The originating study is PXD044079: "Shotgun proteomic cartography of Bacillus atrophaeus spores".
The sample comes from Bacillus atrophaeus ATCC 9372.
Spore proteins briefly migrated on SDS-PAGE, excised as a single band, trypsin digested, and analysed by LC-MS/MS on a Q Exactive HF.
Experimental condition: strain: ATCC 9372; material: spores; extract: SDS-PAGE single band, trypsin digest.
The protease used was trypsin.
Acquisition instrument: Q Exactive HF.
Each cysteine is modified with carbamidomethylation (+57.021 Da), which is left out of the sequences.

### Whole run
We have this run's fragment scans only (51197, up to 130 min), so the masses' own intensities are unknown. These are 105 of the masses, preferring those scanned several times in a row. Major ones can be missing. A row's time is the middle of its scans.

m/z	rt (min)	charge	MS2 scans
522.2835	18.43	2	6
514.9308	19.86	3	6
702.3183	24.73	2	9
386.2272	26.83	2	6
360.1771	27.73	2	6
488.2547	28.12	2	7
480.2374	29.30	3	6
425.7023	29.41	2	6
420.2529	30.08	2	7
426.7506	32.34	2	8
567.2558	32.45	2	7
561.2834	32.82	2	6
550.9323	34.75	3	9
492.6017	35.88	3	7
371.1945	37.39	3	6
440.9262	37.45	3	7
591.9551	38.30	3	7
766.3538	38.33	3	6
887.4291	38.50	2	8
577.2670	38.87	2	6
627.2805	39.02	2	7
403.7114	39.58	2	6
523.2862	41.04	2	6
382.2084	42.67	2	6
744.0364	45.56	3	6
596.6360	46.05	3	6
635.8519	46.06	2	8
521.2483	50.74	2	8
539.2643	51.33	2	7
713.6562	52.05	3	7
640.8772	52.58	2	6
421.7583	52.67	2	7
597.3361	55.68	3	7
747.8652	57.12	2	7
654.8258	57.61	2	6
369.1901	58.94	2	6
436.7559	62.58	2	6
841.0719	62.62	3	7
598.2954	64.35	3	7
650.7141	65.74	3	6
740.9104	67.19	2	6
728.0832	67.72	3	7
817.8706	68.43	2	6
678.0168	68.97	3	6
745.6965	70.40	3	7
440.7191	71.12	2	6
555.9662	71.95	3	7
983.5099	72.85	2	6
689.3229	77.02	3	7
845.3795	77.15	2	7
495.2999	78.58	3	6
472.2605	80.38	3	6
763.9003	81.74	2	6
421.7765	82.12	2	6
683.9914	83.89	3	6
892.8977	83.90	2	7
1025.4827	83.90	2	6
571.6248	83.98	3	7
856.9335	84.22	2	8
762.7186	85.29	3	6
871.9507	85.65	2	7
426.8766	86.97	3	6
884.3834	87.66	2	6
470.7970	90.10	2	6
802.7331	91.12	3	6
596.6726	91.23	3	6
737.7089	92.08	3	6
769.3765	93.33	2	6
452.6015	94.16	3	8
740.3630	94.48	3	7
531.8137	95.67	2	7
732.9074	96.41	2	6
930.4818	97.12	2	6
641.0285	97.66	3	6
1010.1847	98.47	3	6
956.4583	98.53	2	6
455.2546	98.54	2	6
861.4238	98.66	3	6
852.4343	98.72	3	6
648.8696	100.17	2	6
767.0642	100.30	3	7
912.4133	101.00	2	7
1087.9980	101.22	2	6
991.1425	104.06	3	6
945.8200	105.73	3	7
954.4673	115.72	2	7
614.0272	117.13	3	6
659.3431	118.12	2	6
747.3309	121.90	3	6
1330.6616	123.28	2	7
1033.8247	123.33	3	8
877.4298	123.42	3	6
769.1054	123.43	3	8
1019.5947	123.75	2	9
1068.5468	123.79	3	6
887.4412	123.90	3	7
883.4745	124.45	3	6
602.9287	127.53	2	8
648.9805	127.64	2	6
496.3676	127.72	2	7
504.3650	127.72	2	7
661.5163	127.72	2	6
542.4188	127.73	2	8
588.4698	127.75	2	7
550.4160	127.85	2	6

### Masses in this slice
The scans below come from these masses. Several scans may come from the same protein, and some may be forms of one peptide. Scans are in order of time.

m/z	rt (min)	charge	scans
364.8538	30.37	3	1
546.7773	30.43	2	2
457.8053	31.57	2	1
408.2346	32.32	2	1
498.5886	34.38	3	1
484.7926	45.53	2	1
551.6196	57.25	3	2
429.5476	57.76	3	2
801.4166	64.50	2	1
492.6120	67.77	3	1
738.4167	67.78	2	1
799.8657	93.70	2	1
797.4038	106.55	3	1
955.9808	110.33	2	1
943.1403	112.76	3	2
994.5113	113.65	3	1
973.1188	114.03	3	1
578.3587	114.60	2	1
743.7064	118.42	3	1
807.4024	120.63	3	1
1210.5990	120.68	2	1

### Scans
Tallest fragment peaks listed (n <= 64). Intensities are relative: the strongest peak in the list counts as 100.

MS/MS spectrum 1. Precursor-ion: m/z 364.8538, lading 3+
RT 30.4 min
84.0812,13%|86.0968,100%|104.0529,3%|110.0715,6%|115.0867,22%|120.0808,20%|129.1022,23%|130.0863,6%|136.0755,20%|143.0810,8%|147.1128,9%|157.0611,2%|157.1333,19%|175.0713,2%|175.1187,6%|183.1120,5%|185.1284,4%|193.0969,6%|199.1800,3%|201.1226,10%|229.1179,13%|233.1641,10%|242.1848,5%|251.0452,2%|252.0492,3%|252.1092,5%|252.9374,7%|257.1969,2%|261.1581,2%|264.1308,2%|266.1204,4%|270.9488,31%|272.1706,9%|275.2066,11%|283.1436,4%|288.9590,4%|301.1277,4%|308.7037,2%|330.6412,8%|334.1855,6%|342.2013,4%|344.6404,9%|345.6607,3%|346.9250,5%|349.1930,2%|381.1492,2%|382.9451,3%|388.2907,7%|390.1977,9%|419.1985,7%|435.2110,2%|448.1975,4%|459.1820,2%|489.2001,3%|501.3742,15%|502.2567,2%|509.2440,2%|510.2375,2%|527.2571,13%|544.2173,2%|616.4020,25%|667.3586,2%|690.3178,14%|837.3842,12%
First choice: AAIFYHNEK (high, 99%)
Source protein: Peptide methionine sulfoxide reductase MsrA (msrA, A0ABM5LXQ4)
Ion assignments: 147.1128 = y_1 +K; 390.1977 = y_3 +NE; 527.2571 = y_4 +H; 264.1308 = y_4²⁺; 690.3178 = y_5 +Y; 345.6607 = y_5²⁺; 837.3842 = y_6 +F; 419.1985 = y_6²⁺; 143.0810 = b_2 +AA; 129.1022 = y_1-H2O; 130.0863 = y_1-NH3; 509.2440 = y_4-H2O; 502.2567 = y_8-H2O²⁺; 115.0867 = a_2; 157.1333 = internal AI-CO; 185.1284 = internal AI; 233.1641 = internal IF-CO; 252.1092 = internal HN; 261.1581 = internal IF; 301.1277 = internal YH; 381.1492 = internal HNE; 448.1975 = internal FYH; 544.2173 = internal YHNE; 84.0812 = immonium K-NH3; 86.0968 = immonium L/I; 110.0715 = immonium H; 120.0808 = immonium F; 136.0755 = immonium Y

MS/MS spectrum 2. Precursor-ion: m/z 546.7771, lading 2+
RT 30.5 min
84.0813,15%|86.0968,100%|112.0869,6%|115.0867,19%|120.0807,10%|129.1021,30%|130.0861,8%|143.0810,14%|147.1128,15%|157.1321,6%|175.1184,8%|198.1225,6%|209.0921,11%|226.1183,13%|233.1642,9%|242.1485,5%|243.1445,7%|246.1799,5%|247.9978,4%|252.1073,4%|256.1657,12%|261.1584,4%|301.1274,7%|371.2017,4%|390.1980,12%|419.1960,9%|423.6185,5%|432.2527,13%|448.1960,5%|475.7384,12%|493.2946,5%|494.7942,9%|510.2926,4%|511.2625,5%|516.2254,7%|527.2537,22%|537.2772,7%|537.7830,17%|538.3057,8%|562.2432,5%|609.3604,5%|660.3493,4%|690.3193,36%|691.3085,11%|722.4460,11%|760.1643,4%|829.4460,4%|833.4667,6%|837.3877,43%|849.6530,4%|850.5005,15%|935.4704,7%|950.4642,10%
Same neutral mass as scan 1, at another charge and at about the same time. Shared peaks include that scan's b_2, y_1, y_3, y_4, y_5, y_6 and y_6²⁺.
First choice: AAIFYHNEK (high, 99%)
Source protein: Peptide methionine sulfoxide reductase MsrA (msrA, A0ABM5LXQ4)
Ion assignments: 147.1128 = y_1 +K; 390.1980 = y_3 +NE; 527.2537 = y_4 +H; 690.3193 = y_5 +Y; 837.3877 = y_6 +F; 419.1960 = y_6²⁺; 950.4642 = y_7 +I; 475.7384 = y_7²⁺; 511.2625 = y_8²⁺ +A; 143.0810 = b_2 +AA; 256.1657 = b_3 +I; 129.1021 = y_1-H2O; 130.0861 = y_1-NH3; 115.0867 = a_2; 233.1642 = internal IF-CO; 252.1073 = internal HN; 261.1584 = internal IF; 301.1274 = internal YH; 448.1960 = internal FYH; 562.2432 = internal FYHN; 84.0813 = immonium K-NH3; 86.0968 = immonium L/I; 120.0807 = immonium F

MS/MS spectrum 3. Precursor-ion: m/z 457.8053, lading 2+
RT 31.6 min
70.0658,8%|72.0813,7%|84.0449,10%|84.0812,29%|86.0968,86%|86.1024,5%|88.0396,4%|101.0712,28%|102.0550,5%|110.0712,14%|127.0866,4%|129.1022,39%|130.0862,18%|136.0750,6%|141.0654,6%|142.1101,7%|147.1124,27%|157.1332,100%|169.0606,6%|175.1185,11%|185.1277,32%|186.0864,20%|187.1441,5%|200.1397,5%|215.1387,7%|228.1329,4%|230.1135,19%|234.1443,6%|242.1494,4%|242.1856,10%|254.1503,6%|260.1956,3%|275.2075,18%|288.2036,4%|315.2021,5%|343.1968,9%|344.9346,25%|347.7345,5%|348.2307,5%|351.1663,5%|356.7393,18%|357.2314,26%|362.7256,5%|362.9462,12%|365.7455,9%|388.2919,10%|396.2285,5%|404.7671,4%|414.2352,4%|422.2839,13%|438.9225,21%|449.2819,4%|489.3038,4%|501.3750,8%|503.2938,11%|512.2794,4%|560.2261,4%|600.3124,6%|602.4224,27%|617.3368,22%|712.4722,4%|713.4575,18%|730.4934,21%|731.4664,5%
First choice: ALQTIIKK (high, 99%)
Source protein: YhfM-like domain-containing protein (BATR1942_02750, A0ABN3ZBG3)
Ion assignments: 147.1124 = y_1 +K; 275.2075 = y_2 +K; 388.2919 = y_3 +I; 501.3750 = y_4 +I; 602.4224 = y_5 +T; 365.7455 = y_6²⁺ +Q; 422.2839 = y_7²⁺ +L; 185.1277 = b_2 +AL; 414.2352 = b_4 +QT; 129.1022 = y_1-H2O; 130.0862 = y_1-NH3; 712.4722 = y_6-H2O; 713.4575 = y_6-NH3; 356.7393 = y_6-H2O²⁺; 357.2314 = y_6-NH3²⁺; 396.2285 = b_4-H2O; 157.1332 = a_2; 187.1441 = internal TI-CO; 215.1387 = internal TI; 230.1135 = internal QT; 242.1494 = internal LQ; 242.1856 = internal IK; 343.1968 = internal LQT; 84.0449 = immonium Q-NH3; 84.0812 = immonium K-NH3; 86.0968 = immonium L/I; 101.0712 = immonium Q

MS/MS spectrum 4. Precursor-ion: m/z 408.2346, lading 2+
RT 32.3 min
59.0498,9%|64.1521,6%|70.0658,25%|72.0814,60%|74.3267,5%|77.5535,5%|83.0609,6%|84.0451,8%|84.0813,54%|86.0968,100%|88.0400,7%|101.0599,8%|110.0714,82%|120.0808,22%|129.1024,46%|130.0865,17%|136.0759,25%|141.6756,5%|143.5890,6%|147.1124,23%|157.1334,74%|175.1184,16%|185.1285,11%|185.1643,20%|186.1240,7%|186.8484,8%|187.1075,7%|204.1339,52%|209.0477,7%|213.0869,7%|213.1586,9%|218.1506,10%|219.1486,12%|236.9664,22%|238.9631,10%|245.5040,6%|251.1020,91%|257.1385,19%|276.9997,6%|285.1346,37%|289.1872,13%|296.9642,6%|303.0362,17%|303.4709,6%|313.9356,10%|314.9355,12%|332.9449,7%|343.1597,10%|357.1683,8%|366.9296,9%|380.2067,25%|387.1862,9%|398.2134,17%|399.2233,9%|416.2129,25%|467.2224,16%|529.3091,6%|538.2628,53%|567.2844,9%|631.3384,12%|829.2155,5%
First choice: AINDIAAK (fairly high, 95%)
Source protein: Glycolate oxidase subunit (BATR1942_12100, A0ABM5LZQ0)
Ion assignments: 147.1124 = y_1 +K; 218.1506 = y_2 +A; 289.1872 = y_3 +A; 631.3384 = y_6 +NDI; 185.1285 = b_2 +AI; 129.1024 = y_1-H2O; 130.0865 = y_1-NH3; 157.1334 = a_2; 399.2233 = precursor-H2O²⁺; 343.1597 = internal IND; 84.0813 = immonium K-NH3; 86.0968 = immonium L/I; 88.0400 = immonium D

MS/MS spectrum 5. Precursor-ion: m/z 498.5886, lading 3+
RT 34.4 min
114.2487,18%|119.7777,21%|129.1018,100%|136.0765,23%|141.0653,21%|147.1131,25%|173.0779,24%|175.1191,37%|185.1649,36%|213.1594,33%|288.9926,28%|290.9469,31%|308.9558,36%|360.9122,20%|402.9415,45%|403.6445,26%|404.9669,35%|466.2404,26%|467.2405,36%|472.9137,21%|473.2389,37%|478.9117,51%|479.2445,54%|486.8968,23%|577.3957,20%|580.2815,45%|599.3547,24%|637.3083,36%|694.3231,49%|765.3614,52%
First choice: SGKLNVEAGGGGAYGR with an M+1 precursor (fairly high, 90%)
Source protein: YqxK (BATR1942_10085, A0ABN3ZB18)
Ion assignments: 175.1191 = y_1 +R; 466.2404 = y_4 +AYG; 580.2815 = y_6 +GG; 637.3083 = y_7 +G; 694.3231 = y_8 +G; 765.3614 = y_9 +A; 599.3547 = b_6; 136.0765 = immonium Y

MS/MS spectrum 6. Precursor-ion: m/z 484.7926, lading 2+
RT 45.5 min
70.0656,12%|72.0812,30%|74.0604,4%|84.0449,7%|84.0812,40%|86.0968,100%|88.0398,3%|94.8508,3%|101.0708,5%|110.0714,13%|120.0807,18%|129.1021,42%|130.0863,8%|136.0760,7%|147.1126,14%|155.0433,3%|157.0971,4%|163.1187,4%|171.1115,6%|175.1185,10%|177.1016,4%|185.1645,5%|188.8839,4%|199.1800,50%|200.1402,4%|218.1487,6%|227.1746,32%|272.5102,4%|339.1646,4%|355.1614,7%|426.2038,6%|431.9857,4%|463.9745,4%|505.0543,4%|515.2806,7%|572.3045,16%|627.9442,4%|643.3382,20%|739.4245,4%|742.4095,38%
First choice: IIVAGPAEAK (high, 99%)
Source protein: Beta-hydroxyacid dehydrogenase (BATR1942_01600, A0ABN3Z8N9)
Ion assignments: 147.1126 = y_1 +K; 218.1487 = y_2 +A; 515.2806 = y_5 +PAE; 572.3045 = y_6 +G; 643.3382 = y_7 +A; 742.4095 = y_8 +V; 227.1746 = b_2 +II; 129.1021 = y_1-H2O; 130.0863 = y_1-NH3; 200.1402 = y_2-H2O; 199.1800 = a_2; 171.1115 = internal VA; 355.1614 = internal GPAE; 70.0656 = immonium P; 72.0812 = immonium V; 84.0449 = immonium E-H2O; 84.0812 = immonium K-NH3; 86.0968 = immonium L/I

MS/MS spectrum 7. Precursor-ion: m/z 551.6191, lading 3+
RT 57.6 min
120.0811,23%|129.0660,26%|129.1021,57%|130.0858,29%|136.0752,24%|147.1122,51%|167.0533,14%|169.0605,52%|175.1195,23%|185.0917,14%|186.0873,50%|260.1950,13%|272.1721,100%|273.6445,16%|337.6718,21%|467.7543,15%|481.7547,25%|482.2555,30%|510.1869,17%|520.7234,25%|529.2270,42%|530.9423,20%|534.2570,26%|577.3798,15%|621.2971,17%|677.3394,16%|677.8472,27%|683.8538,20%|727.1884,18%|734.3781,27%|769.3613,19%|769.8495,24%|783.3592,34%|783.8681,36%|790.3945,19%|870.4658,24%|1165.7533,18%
First choice: GQTTEGDHLHGFLLK (fairly high, 90%)
Source protein: 2-dehydropantoate 2-reductase (BATR1942_04985, A0ABN3Z831)
Ion assignments: 147.1122 = y_1 +K; 260.1950 = y_2 +L; 683.8538 = y_12²⁺; 734.3781 = y_13²⁺ +T; 186.0873 = b_2 +GQ; 129.1021 = y_1-H2O; 130.0858 = y_1-NH3; 169.0605 = b_2-NH3; 120.0811 = immonium F

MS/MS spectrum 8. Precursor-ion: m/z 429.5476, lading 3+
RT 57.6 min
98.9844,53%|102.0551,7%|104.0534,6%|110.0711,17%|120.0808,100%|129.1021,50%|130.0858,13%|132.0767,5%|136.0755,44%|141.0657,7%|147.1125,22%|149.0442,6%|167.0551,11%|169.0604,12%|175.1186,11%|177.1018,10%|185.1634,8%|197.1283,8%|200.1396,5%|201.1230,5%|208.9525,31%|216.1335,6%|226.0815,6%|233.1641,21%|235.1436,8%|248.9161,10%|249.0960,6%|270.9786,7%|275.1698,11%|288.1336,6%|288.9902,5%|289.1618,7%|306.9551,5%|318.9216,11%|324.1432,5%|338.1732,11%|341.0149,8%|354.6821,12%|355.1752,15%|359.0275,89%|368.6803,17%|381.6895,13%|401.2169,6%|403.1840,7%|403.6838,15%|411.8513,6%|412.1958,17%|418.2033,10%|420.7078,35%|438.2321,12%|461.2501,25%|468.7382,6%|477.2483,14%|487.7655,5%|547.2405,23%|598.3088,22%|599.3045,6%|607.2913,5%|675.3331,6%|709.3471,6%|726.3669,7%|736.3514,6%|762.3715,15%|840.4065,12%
First choice: EGFINQHWGAK (high, 99%)
Source protein: Peptide methionine sulfoxide reductase MsrA (msrA, A0ABM5LXQ4)
Ion assignments: 147.1125 = y_1 +K; 275.1698 = y_3 +GA; 461.2501 = y_4 +W; 598.3088 = y_5 +H; 726.3669 = y_6 +Q; 840.4065 = y_7 +N; 420.7078 = y_7²⁺; 477.2483 = y_8²⁺ +I; 129.1021 = y_1-H2O; 130.0858 = y_1-NH3; 200.1396 = y_2-H2O; 201.1230 = y_2-NH3; 355.1752 = y_6-NH3²⁺; 412.1958 = y_7-NH3²⁺; 468.7382 = y_8-NH3²⁺; 169.0604 = b_2-H2O; 102.0551 = a_1; 110.0711 = immonium H; 120.0808 = immonium F

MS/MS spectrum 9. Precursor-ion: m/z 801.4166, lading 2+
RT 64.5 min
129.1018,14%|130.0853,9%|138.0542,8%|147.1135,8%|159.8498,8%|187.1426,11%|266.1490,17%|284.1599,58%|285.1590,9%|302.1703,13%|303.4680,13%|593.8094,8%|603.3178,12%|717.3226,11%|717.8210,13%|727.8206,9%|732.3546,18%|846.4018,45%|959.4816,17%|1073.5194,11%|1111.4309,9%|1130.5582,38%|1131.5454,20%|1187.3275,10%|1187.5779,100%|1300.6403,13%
First choice: ISTIGGNINENSGGLR (high, 99%)
Source protein: Glycolate oxidase subunit (BATR1942_12100, A0ABM5LZQ0)
Ion assignments: 603.3178 = y_6; 732.3546 = y_7 +E; 846.4018 = y_8 +N; 959.4816 = y_9 +I; 1073.5194 = y_10 +N; 1130.5582 = y_11 +G; 1187.5779 = y_12 +G; 1300.6403 = y_13 +I; 302.1703 = b_3 +IST; 284.1599 = b_3-H2O

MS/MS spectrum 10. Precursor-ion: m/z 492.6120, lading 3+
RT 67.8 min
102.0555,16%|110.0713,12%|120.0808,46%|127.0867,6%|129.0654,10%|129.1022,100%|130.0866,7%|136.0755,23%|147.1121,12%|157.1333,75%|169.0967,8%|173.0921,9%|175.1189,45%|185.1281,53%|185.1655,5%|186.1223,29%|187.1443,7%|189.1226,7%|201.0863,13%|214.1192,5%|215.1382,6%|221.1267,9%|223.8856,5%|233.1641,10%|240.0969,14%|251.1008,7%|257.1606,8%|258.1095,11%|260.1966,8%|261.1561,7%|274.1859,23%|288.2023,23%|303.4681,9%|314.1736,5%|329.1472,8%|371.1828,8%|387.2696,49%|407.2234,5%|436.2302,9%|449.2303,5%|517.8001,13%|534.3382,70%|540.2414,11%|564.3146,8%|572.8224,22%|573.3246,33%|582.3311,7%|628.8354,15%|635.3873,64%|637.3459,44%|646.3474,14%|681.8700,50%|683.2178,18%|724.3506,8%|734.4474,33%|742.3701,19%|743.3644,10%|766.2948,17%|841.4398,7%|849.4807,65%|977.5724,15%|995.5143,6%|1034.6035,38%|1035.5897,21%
First choice: LAEQGKDVTFLVR (high, 99%)
Source protein: 2-dehydropantoate 2-reductase (BATR1942_04985, A0ABN3Z831)
Ion assignments: 175.1189 = y_1 +R; 274.1859 = y_2 +V; 387.2696 = y_3 +L; 534.3382 = y_4 +F; 635.3873 = y_5 +T; 734.4474 = y_6 +V; 849.4807 = y_7 +D; 977.5724 = y_8 +K; 1034.6035 = y_9 +G; 517.8001 = y_9²⁺; 646.3474 = y_11²⁺ +EQ; 681.8700 = y_12²⁺ +A; 185.1281 = b_2 +LA; 314.1736 = b_3 +E; 742.3701 = b_7; 841.4398 = b_8 +V; 257.1606 = y_2-NH3; 572.8224 = y_10-H2O²⁺; 573.3246 = y_10-NH3²⁺; 637.3459 = y_11-H2O²⁺; 724.3506 = b_7-H2O; 157.1333 = a_2; 173.0921 = internal AE-CO; 186.1223 = internal GK; 201.0863 = internal AE; 240.0969 = internal EQ-H2O; 258.1095 = internal EQ; 329.1472 = internal AEQ; 102.0555 = immonium E; 120.0808 = immonium F

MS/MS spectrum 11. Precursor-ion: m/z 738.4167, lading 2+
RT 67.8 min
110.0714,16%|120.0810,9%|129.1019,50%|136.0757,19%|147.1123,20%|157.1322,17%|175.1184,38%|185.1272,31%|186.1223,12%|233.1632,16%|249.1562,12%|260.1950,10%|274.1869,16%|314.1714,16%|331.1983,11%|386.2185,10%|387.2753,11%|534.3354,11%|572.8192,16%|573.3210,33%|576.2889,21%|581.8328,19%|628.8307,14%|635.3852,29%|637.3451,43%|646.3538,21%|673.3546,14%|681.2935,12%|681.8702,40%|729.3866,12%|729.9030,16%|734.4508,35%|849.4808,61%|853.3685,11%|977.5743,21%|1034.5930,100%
Same neutral mass as scan 10, in a different charge state and at about the same time. Recurring here: scan 10's y_4, y_5, y_6, y_7, y_8, y_9, y_11²⁺ and y_12²⁺.
First choice: LAEQGKDVTFLVR (high, 99%)
Source protein: 2-dehydropantoate 2-reductase (BATR1942_04985, A0ABN3Z831)
Ion assignments: 175.1184 = y_1 +R; 274.1869 = y_2 +V; 387.2753 = y_3 +L; 534.3354 = y_4 +F; 635.3852 = y_5 +T; 734.4508 = y_6 +V; 849.4808 = y_7 +D; 977.5743 = y_8 +K; 1034.5930 = y_9 +G; 581.8328 = y_10²⁺ +Q; 646.3538 = y_11²⁺ +E; 681.8702 = y_12²⁺ +A; 185.1272 = b_2 +LA; 314.1714 = b_3 +E; 572.8192 = y_10-H2O²⁺; 573.3210 = y_10-NH3²⁺; 637.3451 = y_11-H2O²⁺; 673.3546 = y_12-NH3²⁺; 157.1322 = a_2; 729.9030 = precursor-NH3²⁺; 186.1223 = internal GK; 120.0810 = immonium F

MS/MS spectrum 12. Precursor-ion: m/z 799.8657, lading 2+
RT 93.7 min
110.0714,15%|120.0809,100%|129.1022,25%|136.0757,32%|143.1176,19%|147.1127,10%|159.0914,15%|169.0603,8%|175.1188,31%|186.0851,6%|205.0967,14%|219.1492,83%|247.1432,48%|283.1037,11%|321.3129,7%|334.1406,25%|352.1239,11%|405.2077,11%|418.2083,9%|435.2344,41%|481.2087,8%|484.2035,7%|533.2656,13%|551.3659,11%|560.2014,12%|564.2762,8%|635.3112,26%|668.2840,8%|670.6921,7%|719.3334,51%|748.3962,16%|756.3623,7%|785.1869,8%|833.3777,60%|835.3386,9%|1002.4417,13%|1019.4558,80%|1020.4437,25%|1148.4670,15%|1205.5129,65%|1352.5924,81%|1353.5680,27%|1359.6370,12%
First choice: FVFGEWNGEQTER (high, 99%)
Source protein: 2-dehydropantoate 2-reductase (BATR1942_04985, A0ABN3Z831)
Ion assignments: 175.1188 = y_1 +R; 405.2077 = y_3 +TE; 533.2656 = y_4 +Q; 719.3334 = y_6 +GE; 833.3777 = y_7 +N; 1019.4558 = y_8 +W; 1205.5129 = y_10 +GE; 1352.5924 = y_11 +F; 247.1432 = b_2 +FV; 1002.4417 = y_8-NH3; 668.2840 = y_11-NH3²⁺; 219.1492 = a_2; 205.0967 = internal FG; 334.1406 = internal FGE; 120.0809 = immonium F; 159.0914 = immonium W

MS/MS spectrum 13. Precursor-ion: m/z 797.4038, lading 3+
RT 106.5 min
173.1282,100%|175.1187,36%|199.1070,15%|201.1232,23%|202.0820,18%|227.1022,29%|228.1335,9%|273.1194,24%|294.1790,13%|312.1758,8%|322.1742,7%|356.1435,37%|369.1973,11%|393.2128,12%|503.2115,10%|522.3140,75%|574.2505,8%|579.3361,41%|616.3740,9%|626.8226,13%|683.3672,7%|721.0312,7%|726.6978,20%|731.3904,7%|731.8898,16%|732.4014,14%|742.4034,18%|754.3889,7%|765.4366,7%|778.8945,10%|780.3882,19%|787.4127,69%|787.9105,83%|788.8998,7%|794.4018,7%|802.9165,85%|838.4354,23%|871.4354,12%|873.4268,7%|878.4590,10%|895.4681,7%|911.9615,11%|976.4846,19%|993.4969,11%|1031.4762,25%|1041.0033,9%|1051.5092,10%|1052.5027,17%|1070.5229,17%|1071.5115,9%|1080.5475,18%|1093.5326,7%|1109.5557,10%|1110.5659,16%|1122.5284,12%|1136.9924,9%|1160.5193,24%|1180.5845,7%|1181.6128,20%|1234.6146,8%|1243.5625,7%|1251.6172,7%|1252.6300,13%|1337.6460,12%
First choice: no confident match

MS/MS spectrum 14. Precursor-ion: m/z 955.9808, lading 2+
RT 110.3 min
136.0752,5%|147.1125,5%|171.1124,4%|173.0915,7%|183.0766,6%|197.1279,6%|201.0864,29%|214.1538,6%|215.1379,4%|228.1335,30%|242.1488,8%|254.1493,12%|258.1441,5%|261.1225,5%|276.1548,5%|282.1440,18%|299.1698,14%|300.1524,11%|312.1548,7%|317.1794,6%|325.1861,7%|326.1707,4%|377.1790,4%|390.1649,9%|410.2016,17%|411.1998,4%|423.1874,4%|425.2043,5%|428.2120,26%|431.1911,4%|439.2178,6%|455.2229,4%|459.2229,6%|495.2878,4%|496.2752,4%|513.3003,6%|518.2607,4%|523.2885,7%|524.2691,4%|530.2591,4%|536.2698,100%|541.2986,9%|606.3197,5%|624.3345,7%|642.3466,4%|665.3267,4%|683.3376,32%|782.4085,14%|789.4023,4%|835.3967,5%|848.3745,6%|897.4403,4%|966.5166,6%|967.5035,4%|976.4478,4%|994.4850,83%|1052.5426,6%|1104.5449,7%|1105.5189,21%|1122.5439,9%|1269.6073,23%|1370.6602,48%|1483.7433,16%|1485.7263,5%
First choice: EAVQITFQPDVFPYEK (high, 99%)
Source protein: Peptide methionine sulfoxide reductase MsrA (msrA, A0ABM5LXQ4)
Ion assignments: 147.1125 = y_1 +K; 276.1548 = y_2 +E; 439.2178 = y_3 +Y; 536.2698 = y_4 +P; 683.3376 = y_5 +F; 782.4085 = y_6 +V; 897.4403 = y_7 +D; 994.4850 = y_8 +P; 1122.5439 = y_9 +Q; 1269.6073 = y_10 +F; 1370.6602 = y_11 +T; 1483.7433 = y_12 +I; 201.0864 = b_2 +EA; 300.1524 = b_3 +V; 428.2120 = b_4 +Q; 541.2986 = b_5 +I; 642.3466 = b_6 +T; 258.1441 = y_2-H2O; 518.2607 = y_4-H2O; 665.3267 = y_5-H2O; 1105.5189 = y_9-NH3; 183.0766 = b_2-H2O; 282.1440 = b_3-H2O; 410.2016 = b_4-H2O; 523.2885 = b_5-H2O; 524.2691 = b_5-NH3; 624.3345 = b_6-H2O; 173.0915 = a_2; 513.3003 = a_5; 171.1124 = internal AV; 197.1279 = internal IT-H2O; 214.1538 = internal QI-CO; 215.1379 = internal IT; 228.1335 = internal VQ; 242.1488 = internal QI; 261.1225 = internal PY; 299.1698 = internal AVQ; 312.1548 = internal PDV; 377.1790 = internal TFQ; 390.1649 = internal PYE; 459.2229 = internal PDVF; 136.0752 = immonium Y

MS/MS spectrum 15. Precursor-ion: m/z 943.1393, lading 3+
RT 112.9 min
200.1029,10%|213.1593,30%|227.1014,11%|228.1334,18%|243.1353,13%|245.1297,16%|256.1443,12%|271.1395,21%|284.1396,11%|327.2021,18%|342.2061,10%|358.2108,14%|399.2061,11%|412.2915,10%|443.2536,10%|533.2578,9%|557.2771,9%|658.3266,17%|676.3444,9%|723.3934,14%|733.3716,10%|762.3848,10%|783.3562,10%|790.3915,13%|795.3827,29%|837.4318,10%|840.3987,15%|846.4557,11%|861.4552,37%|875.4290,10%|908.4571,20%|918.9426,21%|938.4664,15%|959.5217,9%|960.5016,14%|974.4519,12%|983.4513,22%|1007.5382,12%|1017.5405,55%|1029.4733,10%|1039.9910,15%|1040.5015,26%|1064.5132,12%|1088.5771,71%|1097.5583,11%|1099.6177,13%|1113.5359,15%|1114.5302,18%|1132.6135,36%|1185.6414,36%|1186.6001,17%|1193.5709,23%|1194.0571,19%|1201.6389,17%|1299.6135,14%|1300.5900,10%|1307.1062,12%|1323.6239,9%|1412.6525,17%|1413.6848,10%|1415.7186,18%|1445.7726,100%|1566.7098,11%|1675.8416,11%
First choice: VLGGLCFIESALNEEGEVIHTSASHR with an M+2 precursor (high, 99%)
Source protein: 2-dehydropantoate 2-reductase (BATR1942_04985, A0ABN3Z831)
Ion assignments: 399.2061 = y_3 +SHR; 557.2771 = y_5 +SA; 658.3266 = y_6 +T; 795.3827 = y_7 +H; 908.4571 = y_8 +I; 1007.5382 = y_9 +V; 783.3562 = y_14²⁺; 875.4290 = y_16²⁺ +AL; 918.9426 = y_17²⁺ +S; 983.4513 = y_18²⁺ +E; 1039.9910 = y_19²⁺ +I; 1113.5359 = y_20²⁺ +F; 1193.5709 = y_21²⁺ +C; 1307.1062 = y_24²⁺ +GGL; 213.1593 = b_2 +VL; 327.2021 = b_4 +GG; 974.4519 = y_18-H2O²⁺; 228.1334 = internal LGG; 1040.5015 = y_19²⁺ isotope

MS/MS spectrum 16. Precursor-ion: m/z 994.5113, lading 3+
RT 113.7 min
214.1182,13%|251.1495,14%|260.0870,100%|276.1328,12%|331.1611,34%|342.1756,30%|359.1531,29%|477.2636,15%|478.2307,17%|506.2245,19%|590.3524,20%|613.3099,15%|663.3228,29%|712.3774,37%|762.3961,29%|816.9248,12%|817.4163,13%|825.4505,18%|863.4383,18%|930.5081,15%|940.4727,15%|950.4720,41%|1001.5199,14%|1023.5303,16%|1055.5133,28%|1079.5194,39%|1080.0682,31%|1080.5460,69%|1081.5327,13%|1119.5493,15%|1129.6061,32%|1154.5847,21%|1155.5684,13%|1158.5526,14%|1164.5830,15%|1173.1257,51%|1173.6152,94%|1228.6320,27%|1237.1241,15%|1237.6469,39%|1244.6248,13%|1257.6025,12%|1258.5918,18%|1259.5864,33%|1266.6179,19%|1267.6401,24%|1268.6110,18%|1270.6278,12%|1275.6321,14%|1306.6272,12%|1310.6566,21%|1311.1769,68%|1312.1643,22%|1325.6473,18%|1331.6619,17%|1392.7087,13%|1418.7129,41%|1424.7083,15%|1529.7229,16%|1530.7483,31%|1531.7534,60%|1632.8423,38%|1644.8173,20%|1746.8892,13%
First choice: SGDVFQSVNADLITLSSDKNEVIEIER with an M+3 precursor (medium, 70%) or SGDVFQSVN[+0.9840]ADLITLSSDKNEVIEIER with an M+2 precursor (very low, 20%)
Source protein: YhfM-like domain-containing protein (BATR1942_02750, A0ABN3ZBG3)
Ion assignments under the best match: 1001.5199 = y_8; 1129.6061 = y_9 +K; 1244.6248 = y_10 +D; 1331.6619 = y_11 +S; 1418.7129 = y_12 +S; 1632.8423 = y_14 +TL; 816.9248 = y_14²⁺; 1080.0682 = y_19²⁺; 1173.1257 = y_21²⁺ +SV; 1237.1241 = y_22²⁺ +Q; 1310.6566 = y_23²⁺ +F; 260.0870 = b_3 +SGD; 359.1531 = b_4 +V; 506.2245 = b_5 +F; 1164.5830 = y_21-NH3²⁺; 1228.6320 = y_22-NH3²⁺; 331.1611 = a_4; 478.2307 = a_5

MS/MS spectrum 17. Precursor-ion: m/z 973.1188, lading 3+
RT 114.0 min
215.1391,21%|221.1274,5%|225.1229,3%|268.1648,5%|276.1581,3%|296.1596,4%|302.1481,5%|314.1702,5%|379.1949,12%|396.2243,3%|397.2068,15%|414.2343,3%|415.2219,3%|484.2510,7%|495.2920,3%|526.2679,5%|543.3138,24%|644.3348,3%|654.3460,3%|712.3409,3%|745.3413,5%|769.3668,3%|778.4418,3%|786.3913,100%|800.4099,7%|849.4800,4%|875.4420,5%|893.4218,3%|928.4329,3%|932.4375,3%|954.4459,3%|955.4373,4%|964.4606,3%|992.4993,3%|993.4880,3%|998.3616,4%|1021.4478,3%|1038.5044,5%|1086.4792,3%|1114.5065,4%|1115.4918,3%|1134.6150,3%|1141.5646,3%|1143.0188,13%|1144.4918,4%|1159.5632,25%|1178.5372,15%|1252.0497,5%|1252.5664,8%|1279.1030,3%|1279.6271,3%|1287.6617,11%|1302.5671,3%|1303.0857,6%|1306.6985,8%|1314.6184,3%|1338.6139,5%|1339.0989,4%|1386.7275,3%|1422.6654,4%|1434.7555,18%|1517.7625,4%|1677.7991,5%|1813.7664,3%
First choice: EIATFAGGCFWCMVKPFDEQPGIEK (high, 99%)
Source protein: Peptide methionine sulfoxide reductase MsrA (msrA, A0ABM5LXQ4)
Ion assignments: 276.1581 = y_2 +EK; 543.3138 = y_5 +PGI; 800.4099 = y_7 +EQ; 1159.5632 = y_10 +PFD; 1287.6617 = y_11 +K; 644.3348 = y_11²⁺; 1386.7275 = y_12 +V; 1517.7625 = y_13 +M; 1677.7991 = y_14 +C; 932.4375 = y_15²⁺ +W; 1114.5065 = y_18²⁺ +GCF; 1143.0188 = y_19²⁺ +G; 1178.5372 = y_20²⁺ +A; 1252.0497 = y_21²⁺ +F; 1302.5671 = y_22²⁺ +T; 314.1702 = b_3 +EIA; 415.2219 = b_4 +T; 928.4329 = b_16²⁺; 654.3460 = y_6-NH3; 1141.5646 = y_10-H2O; 225.1229 = b_2-H2O; 296.1596 = b_3-H2O; 397.2068 = b_4-H2O; 1115.4918 = b_19-NH3²⁺; 215.1391 = a_2; 268.1648 = internal PGI; 396.2243 = internal QPGI

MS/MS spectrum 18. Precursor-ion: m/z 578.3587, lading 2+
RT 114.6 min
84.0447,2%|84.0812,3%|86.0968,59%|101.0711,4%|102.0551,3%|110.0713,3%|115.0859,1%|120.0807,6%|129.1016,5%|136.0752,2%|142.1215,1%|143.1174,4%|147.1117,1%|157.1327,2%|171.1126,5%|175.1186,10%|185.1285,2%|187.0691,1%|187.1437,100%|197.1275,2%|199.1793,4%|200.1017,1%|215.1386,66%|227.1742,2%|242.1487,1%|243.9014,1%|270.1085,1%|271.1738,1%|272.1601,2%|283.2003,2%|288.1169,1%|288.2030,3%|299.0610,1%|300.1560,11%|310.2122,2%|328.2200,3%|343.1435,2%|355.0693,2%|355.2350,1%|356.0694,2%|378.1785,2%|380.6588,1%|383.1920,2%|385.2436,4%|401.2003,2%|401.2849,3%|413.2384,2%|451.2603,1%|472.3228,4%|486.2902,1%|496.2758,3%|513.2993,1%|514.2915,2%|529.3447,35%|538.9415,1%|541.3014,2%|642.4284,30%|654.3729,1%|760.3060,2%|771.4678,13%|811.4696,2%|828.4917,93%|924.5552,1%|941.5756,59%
First choice: TLIGEIGAILR (high, 99%)
Source protein: 2-dehydropantoate 2-reductase (BATR1942_04985, A0ABN3Z831)
Ion assignments: 175.1186 = y_1 +R; 288.2030 = y_2 +L; 401.2849 = y_3 +I; 472.3228 = y_4 +A; 529.3447 = y_5 +G; 642.4284 = y_6 +I; 771.4678 = y_7 +E; 828.4917 = y_8 +G; 941.5756 = y_9 +I; 215.1386 = b_2 +TL; 328.2200 = b_3 +I; 385.2436 = b_4 +G; 514.2915 = b_5 +E; 271.1738 = y_2-NH3; 811.4696 = y_8-NH3; 924.5552 = y_9-NH3; 197.1275 = b_2-H2O; 310.2122 = b_3-H2O; 496.2758 = b_5-H2O; 187.1437 = a_2; 486.2902 = a_5; 143.1174 = internal IG-CO; 157.1327 = internal AI-CO; 171.1126 = internal IG; 185.1285 = internal AI; 187.0691 = internal GE; 199.1793 = internal LI-CO; 227.1742 = internal LI; 242.1487 = internal IGA; 300.1560 = internal IGE; 355.2350 = internal IGAI; 413.2384 = internal LIGE; 84.0447 = immonium E-H2O; 86.0968 = immonium L/I; 102.0551 = immonium E

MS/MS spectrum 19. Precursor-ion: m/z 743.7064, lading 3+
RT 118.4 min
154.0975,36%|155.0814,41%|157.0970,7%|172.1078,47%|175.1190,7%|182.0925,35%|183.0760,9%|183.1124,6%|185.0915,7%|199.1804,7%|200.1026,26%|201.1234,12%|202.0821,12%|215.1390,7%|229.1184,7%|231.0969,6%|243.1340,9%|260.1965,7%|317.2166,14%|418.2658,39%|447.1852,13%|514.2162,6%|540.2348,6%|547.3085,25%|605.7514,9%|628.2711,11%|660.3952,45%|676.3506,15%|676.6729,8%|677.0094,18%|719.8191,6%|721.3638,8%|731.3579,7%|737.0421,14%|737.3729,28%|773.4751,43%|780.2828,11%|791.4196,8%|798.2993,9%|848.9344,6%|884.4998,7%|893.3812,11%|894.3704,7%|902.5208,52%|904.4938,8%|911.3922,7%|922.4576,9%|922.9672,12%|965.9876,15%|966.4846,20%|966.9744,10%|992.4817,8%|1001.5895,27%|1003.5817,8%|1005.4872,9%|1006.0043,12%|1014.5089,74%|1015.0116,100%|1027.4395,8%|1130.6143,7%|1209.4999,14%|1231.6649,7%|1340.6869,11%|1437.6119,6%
First choice: no confident match

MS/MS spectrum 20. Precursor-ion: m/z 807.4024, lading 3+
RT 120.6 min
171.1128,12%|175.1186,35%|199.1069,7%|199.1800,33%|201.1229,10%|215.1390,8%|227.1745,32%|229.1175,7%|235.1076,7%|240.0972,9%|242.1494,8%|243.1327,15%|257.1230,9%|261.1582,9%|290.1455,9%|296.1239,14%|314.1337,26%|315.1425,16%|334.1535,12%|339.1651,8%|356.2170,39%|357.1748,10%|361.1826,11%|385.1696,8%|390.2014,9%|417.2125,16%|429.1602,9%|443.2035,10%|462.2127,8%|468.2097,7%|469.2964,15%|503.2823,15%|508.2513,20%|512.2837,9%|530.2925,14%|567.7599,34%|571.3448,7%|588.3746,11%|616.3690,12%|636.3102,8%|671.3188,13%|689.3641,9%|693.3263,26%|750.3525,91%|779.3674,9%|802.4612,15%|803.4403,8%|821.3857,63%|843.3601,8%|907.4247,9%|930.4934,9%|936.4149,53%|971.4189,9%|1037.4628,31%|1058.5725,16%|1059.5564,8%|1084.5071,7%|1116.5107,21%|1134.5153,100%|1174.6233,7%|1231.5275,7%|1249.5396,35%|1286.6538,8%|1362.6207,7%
First choice: LLELFWQQIDPTDAGGQFADR (high, 99%)
Source protein: Peptide methionine sulfoxide reductase MsrA (msrA, A0ABM5LXQ4)
Ion assignments: 175.1186 = y_1 +R; 290.1455 = y_2 +D; 361.1826 = y_3 +A; 508.2513 = y_4 +F; 636.3102 = y_5 +Q; 693.3263 = y_6 +G; 750.3525 = y_7 +G; 821.3857 = y_8 +A; 936.4149 = y_9 +D; 1037.4628 = y_10 +T; 1134.5153 = y_11 +P; 567.7599 = y_11²⁺; 1249.5396 = y_12 +D; 1362.6207 = y_13 +I; 227.1745 = b_2 +LL; 356.2170 = b_3 +E; 469.2964 = b_4 +L; 616.3690 = b_5 +F; 1058.5725 = b_8 +WQQ; 1116.5107 = y_11-H2O; 1231.5275 = y_12-H2O; 199.1800 = a_2; 588.3746 = a_5; 171.1128 = internal PT-CO; 199.1069 = internal PT; 201.1229 = internal ID-CO; 215.1390 = internal LE-CO; 229.1175 = internal ID; 242.1494 = internal QI; 243.1327 = internal LE; 257.1230 = internal QQ; 261.1582 = internal LF; 296.1239 = internal DPT-H2O; 314.1337 = internal DPT; 315.1425 = internal WQ; 334.1535 = internal FW; 357.1748 = internal QID; 385.1696 = internal PTDA; 390.2014 = internal ELF; 429.1602 = internal DPTD; 443.2035 = internal WQQ; 462.2127 = internal FWQ; 503.2823 = internal LELF

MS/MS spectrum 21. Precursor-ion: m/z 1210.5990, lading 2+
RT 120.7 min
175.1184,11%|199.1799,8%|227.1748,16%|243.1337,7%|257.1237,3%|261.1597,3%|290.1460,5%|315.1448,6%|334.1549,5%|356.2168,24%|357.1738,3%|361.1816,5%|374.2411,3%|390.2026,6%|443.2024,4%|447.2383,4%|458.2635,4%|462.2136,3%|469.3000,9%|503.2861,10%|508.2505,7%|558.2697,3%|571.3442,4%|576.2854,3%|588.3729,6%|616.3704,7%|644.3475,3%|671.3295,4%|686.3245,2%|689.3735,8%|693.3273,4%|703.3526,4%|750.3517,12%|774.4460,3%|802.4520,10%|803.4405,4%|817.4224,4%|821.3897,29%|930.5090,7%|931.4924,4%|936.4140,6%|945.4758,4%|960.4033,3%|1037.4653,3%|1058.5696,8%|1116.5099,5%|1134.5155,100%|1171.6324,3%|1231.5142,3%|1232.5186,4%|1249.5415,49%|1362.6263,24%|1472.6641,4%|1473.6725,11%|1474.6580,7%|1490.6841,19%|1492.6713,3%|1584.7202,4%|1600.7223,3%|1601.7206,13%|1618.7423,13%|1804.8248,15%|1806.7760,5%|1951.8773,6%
Same neutral mass as scan 20, in a different charge state and at about the same time. Shared peaks include that scan's y_6, y_7, y_8, y_9, y_10, y_11, y_12 and y_13.
First choice: LLELFWQQIDPTDAGGQFADR (high, 99%)
Source protein: Peptide methionine sulfoxide reductase MsrA (msrA, A0ABM5LXQ4)
Ion assignments: 175.1184 = y_1 +R; 290.1460 = y_2 +D; 361.1816 = y_3 +A; 508.2505 = y_4 +F; 693.3273 = y_6 +GQ; 750.3517 = y_7 +G; 821.3897 = y_8 +A; 936.4140 = y_9 +D; 1037.4653 = y_10 +T; 1134.5155 = y_11 +P; 1249.5415 = y_12 +D; 1362.6263 = y_13 +I; 1490.6841 = y_14 +Q; 1618.7423 = y_15 +Q; 1804.8248 = y_16 +W; 1951.8773 = y_17 +F; 227.1748 = b_2 +LL; 356.2168 = b_3 +E; 469.3000 = b_4 +L; 616.3704 = b_5 +F; 802.4520 = b_6 +W; 930.5090 = b_7 +Q; 1058.5696 = b_8 +Q; 1116.5099 = y_11-H2O; 1232.5186 = y_12-NH3; 1472.6641 = y_14-H2O; 1473.6725 = y_14-NH3; 1600.7223 = y_15-H2O; 1601.7206 = y_15-NH3; 199.1799 = a_2; 588.3729 = a_5; 243.1337 = internal LE; 257.1237 = internal QQ; 261.1597 = internal LF; 315.1448 = internal WQ; 334.1549 = internal FW; 357.1738 = internal QID; 390.2026 = internal ELF; 443.2024 = internal WQQ; 447.2383 = internal LFW; 462.2136 = internal FWQ; 503.2861 = internal LELF

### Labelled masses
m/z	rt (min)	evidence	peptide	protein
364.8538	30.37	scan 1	AAIFYHNEK	msrA
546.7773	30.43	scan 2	AAIFYHNEK	msrA
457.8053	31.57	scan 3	ALQTIIKK	YhfM-like domain-containing protein (A0ABN3ZBG3)
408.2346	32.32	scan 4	AINDIAAK	Glycolate oxidase subunit (A0ABM5LZQ0)
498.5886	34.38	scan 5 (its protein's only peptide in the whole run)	SGKLNVEAGGGGAYGR with an M+1 precursor	YqxK (A0ABN3ZB18) (rests on one peptide)
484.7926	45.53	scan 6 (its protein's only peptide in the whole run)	IIVAGPAEAK	Beta-hydroxyacid dehydrogenase (A0ABN3Z8N9) (rests on one peptide)
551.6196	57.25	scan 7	GQTTEGDHLHGFLLK	2-dehydropantoate 2-reductase (A0ABN3Z831)
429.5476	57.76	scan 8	EGFINQHWGAK	msrA
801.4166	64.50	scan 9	ISTIGGNINENSGGLR	Glycolate oxidase subunit (A0ABM5LZQ0)
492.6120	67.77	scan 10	LAEQGKDVTFLVR	2-dehydropantoate 2-reductase (A0ABN3Z831)
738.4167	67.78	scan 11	LAEQGKDVTFLVR	2-dehydropantoate 2-reductase (A0ABN3Z831)
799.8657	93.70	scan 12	FVFGEWNGEQTER	2-dehydropantoate 2-reductase (A0ABN3Z831)
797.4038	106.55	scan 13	unlabelled	-
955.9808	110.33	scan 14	EAVQITFQPDVFPYEK	msrA
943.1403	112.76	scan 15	VLGGLCFIESALNEEGEVIHTSASHR with an M+2 precursor	2-dehydropantoate 2-reductase (A0ABN3Z831)
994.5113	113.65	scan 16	SGDVFQSVNADLITLSSDKNEVIEIER with an M+3 precursor (uncertain)	YhfM-like domain-containing protein (A0ABN3ZBG3)
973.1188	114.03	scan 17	EIATFAGGCFWCMVKPFDEQPGIEK	msrA
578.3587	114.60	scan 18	TLIGEIGAILR	2-dehydropantoate 2-reductase (A0ABN3Z831)
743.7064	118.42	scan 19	unlabelled	-
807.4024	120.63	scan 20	LLELFWQQIDPTDAGGQFADR	msrA
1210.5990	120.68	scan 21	LLELFWQQIDPTDAGGQFADR	msrA

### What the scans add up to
- Scans 1, 2, 8, 14, 17, 20 and 21: 5 peptides of Peptide methionine sulfoxide reductase MsrA (msrA, A0ABM5LXQ4). These scans cover residues 6-30, 57-93, 99-107 and 167-177 of its 177 residues.
- Scans 3 and 16: 2 peptides of YhfM-like domain-containing protein (BATR1942_02750, A0ABN3ZBG3). These scans cover residues 25-51 and 120-127 of its 131 residues.
- Scans 4 and 9: 2 peptides of Glycolate oxidase subunit (BATR1942_12100, A0ABM5LZQ0). These scans cover residues 138-153 and 355-362 of its 470 residues.
- Scans 7, 10, 11, 12, 15 and 18: 5 peptides of 2-dehydropantoate 2-reductase (BATR1942_04985, A0ABN3Z831). These scans cover residues 19-31, 118-156, 217-227 and 263-277 of its 304 residues.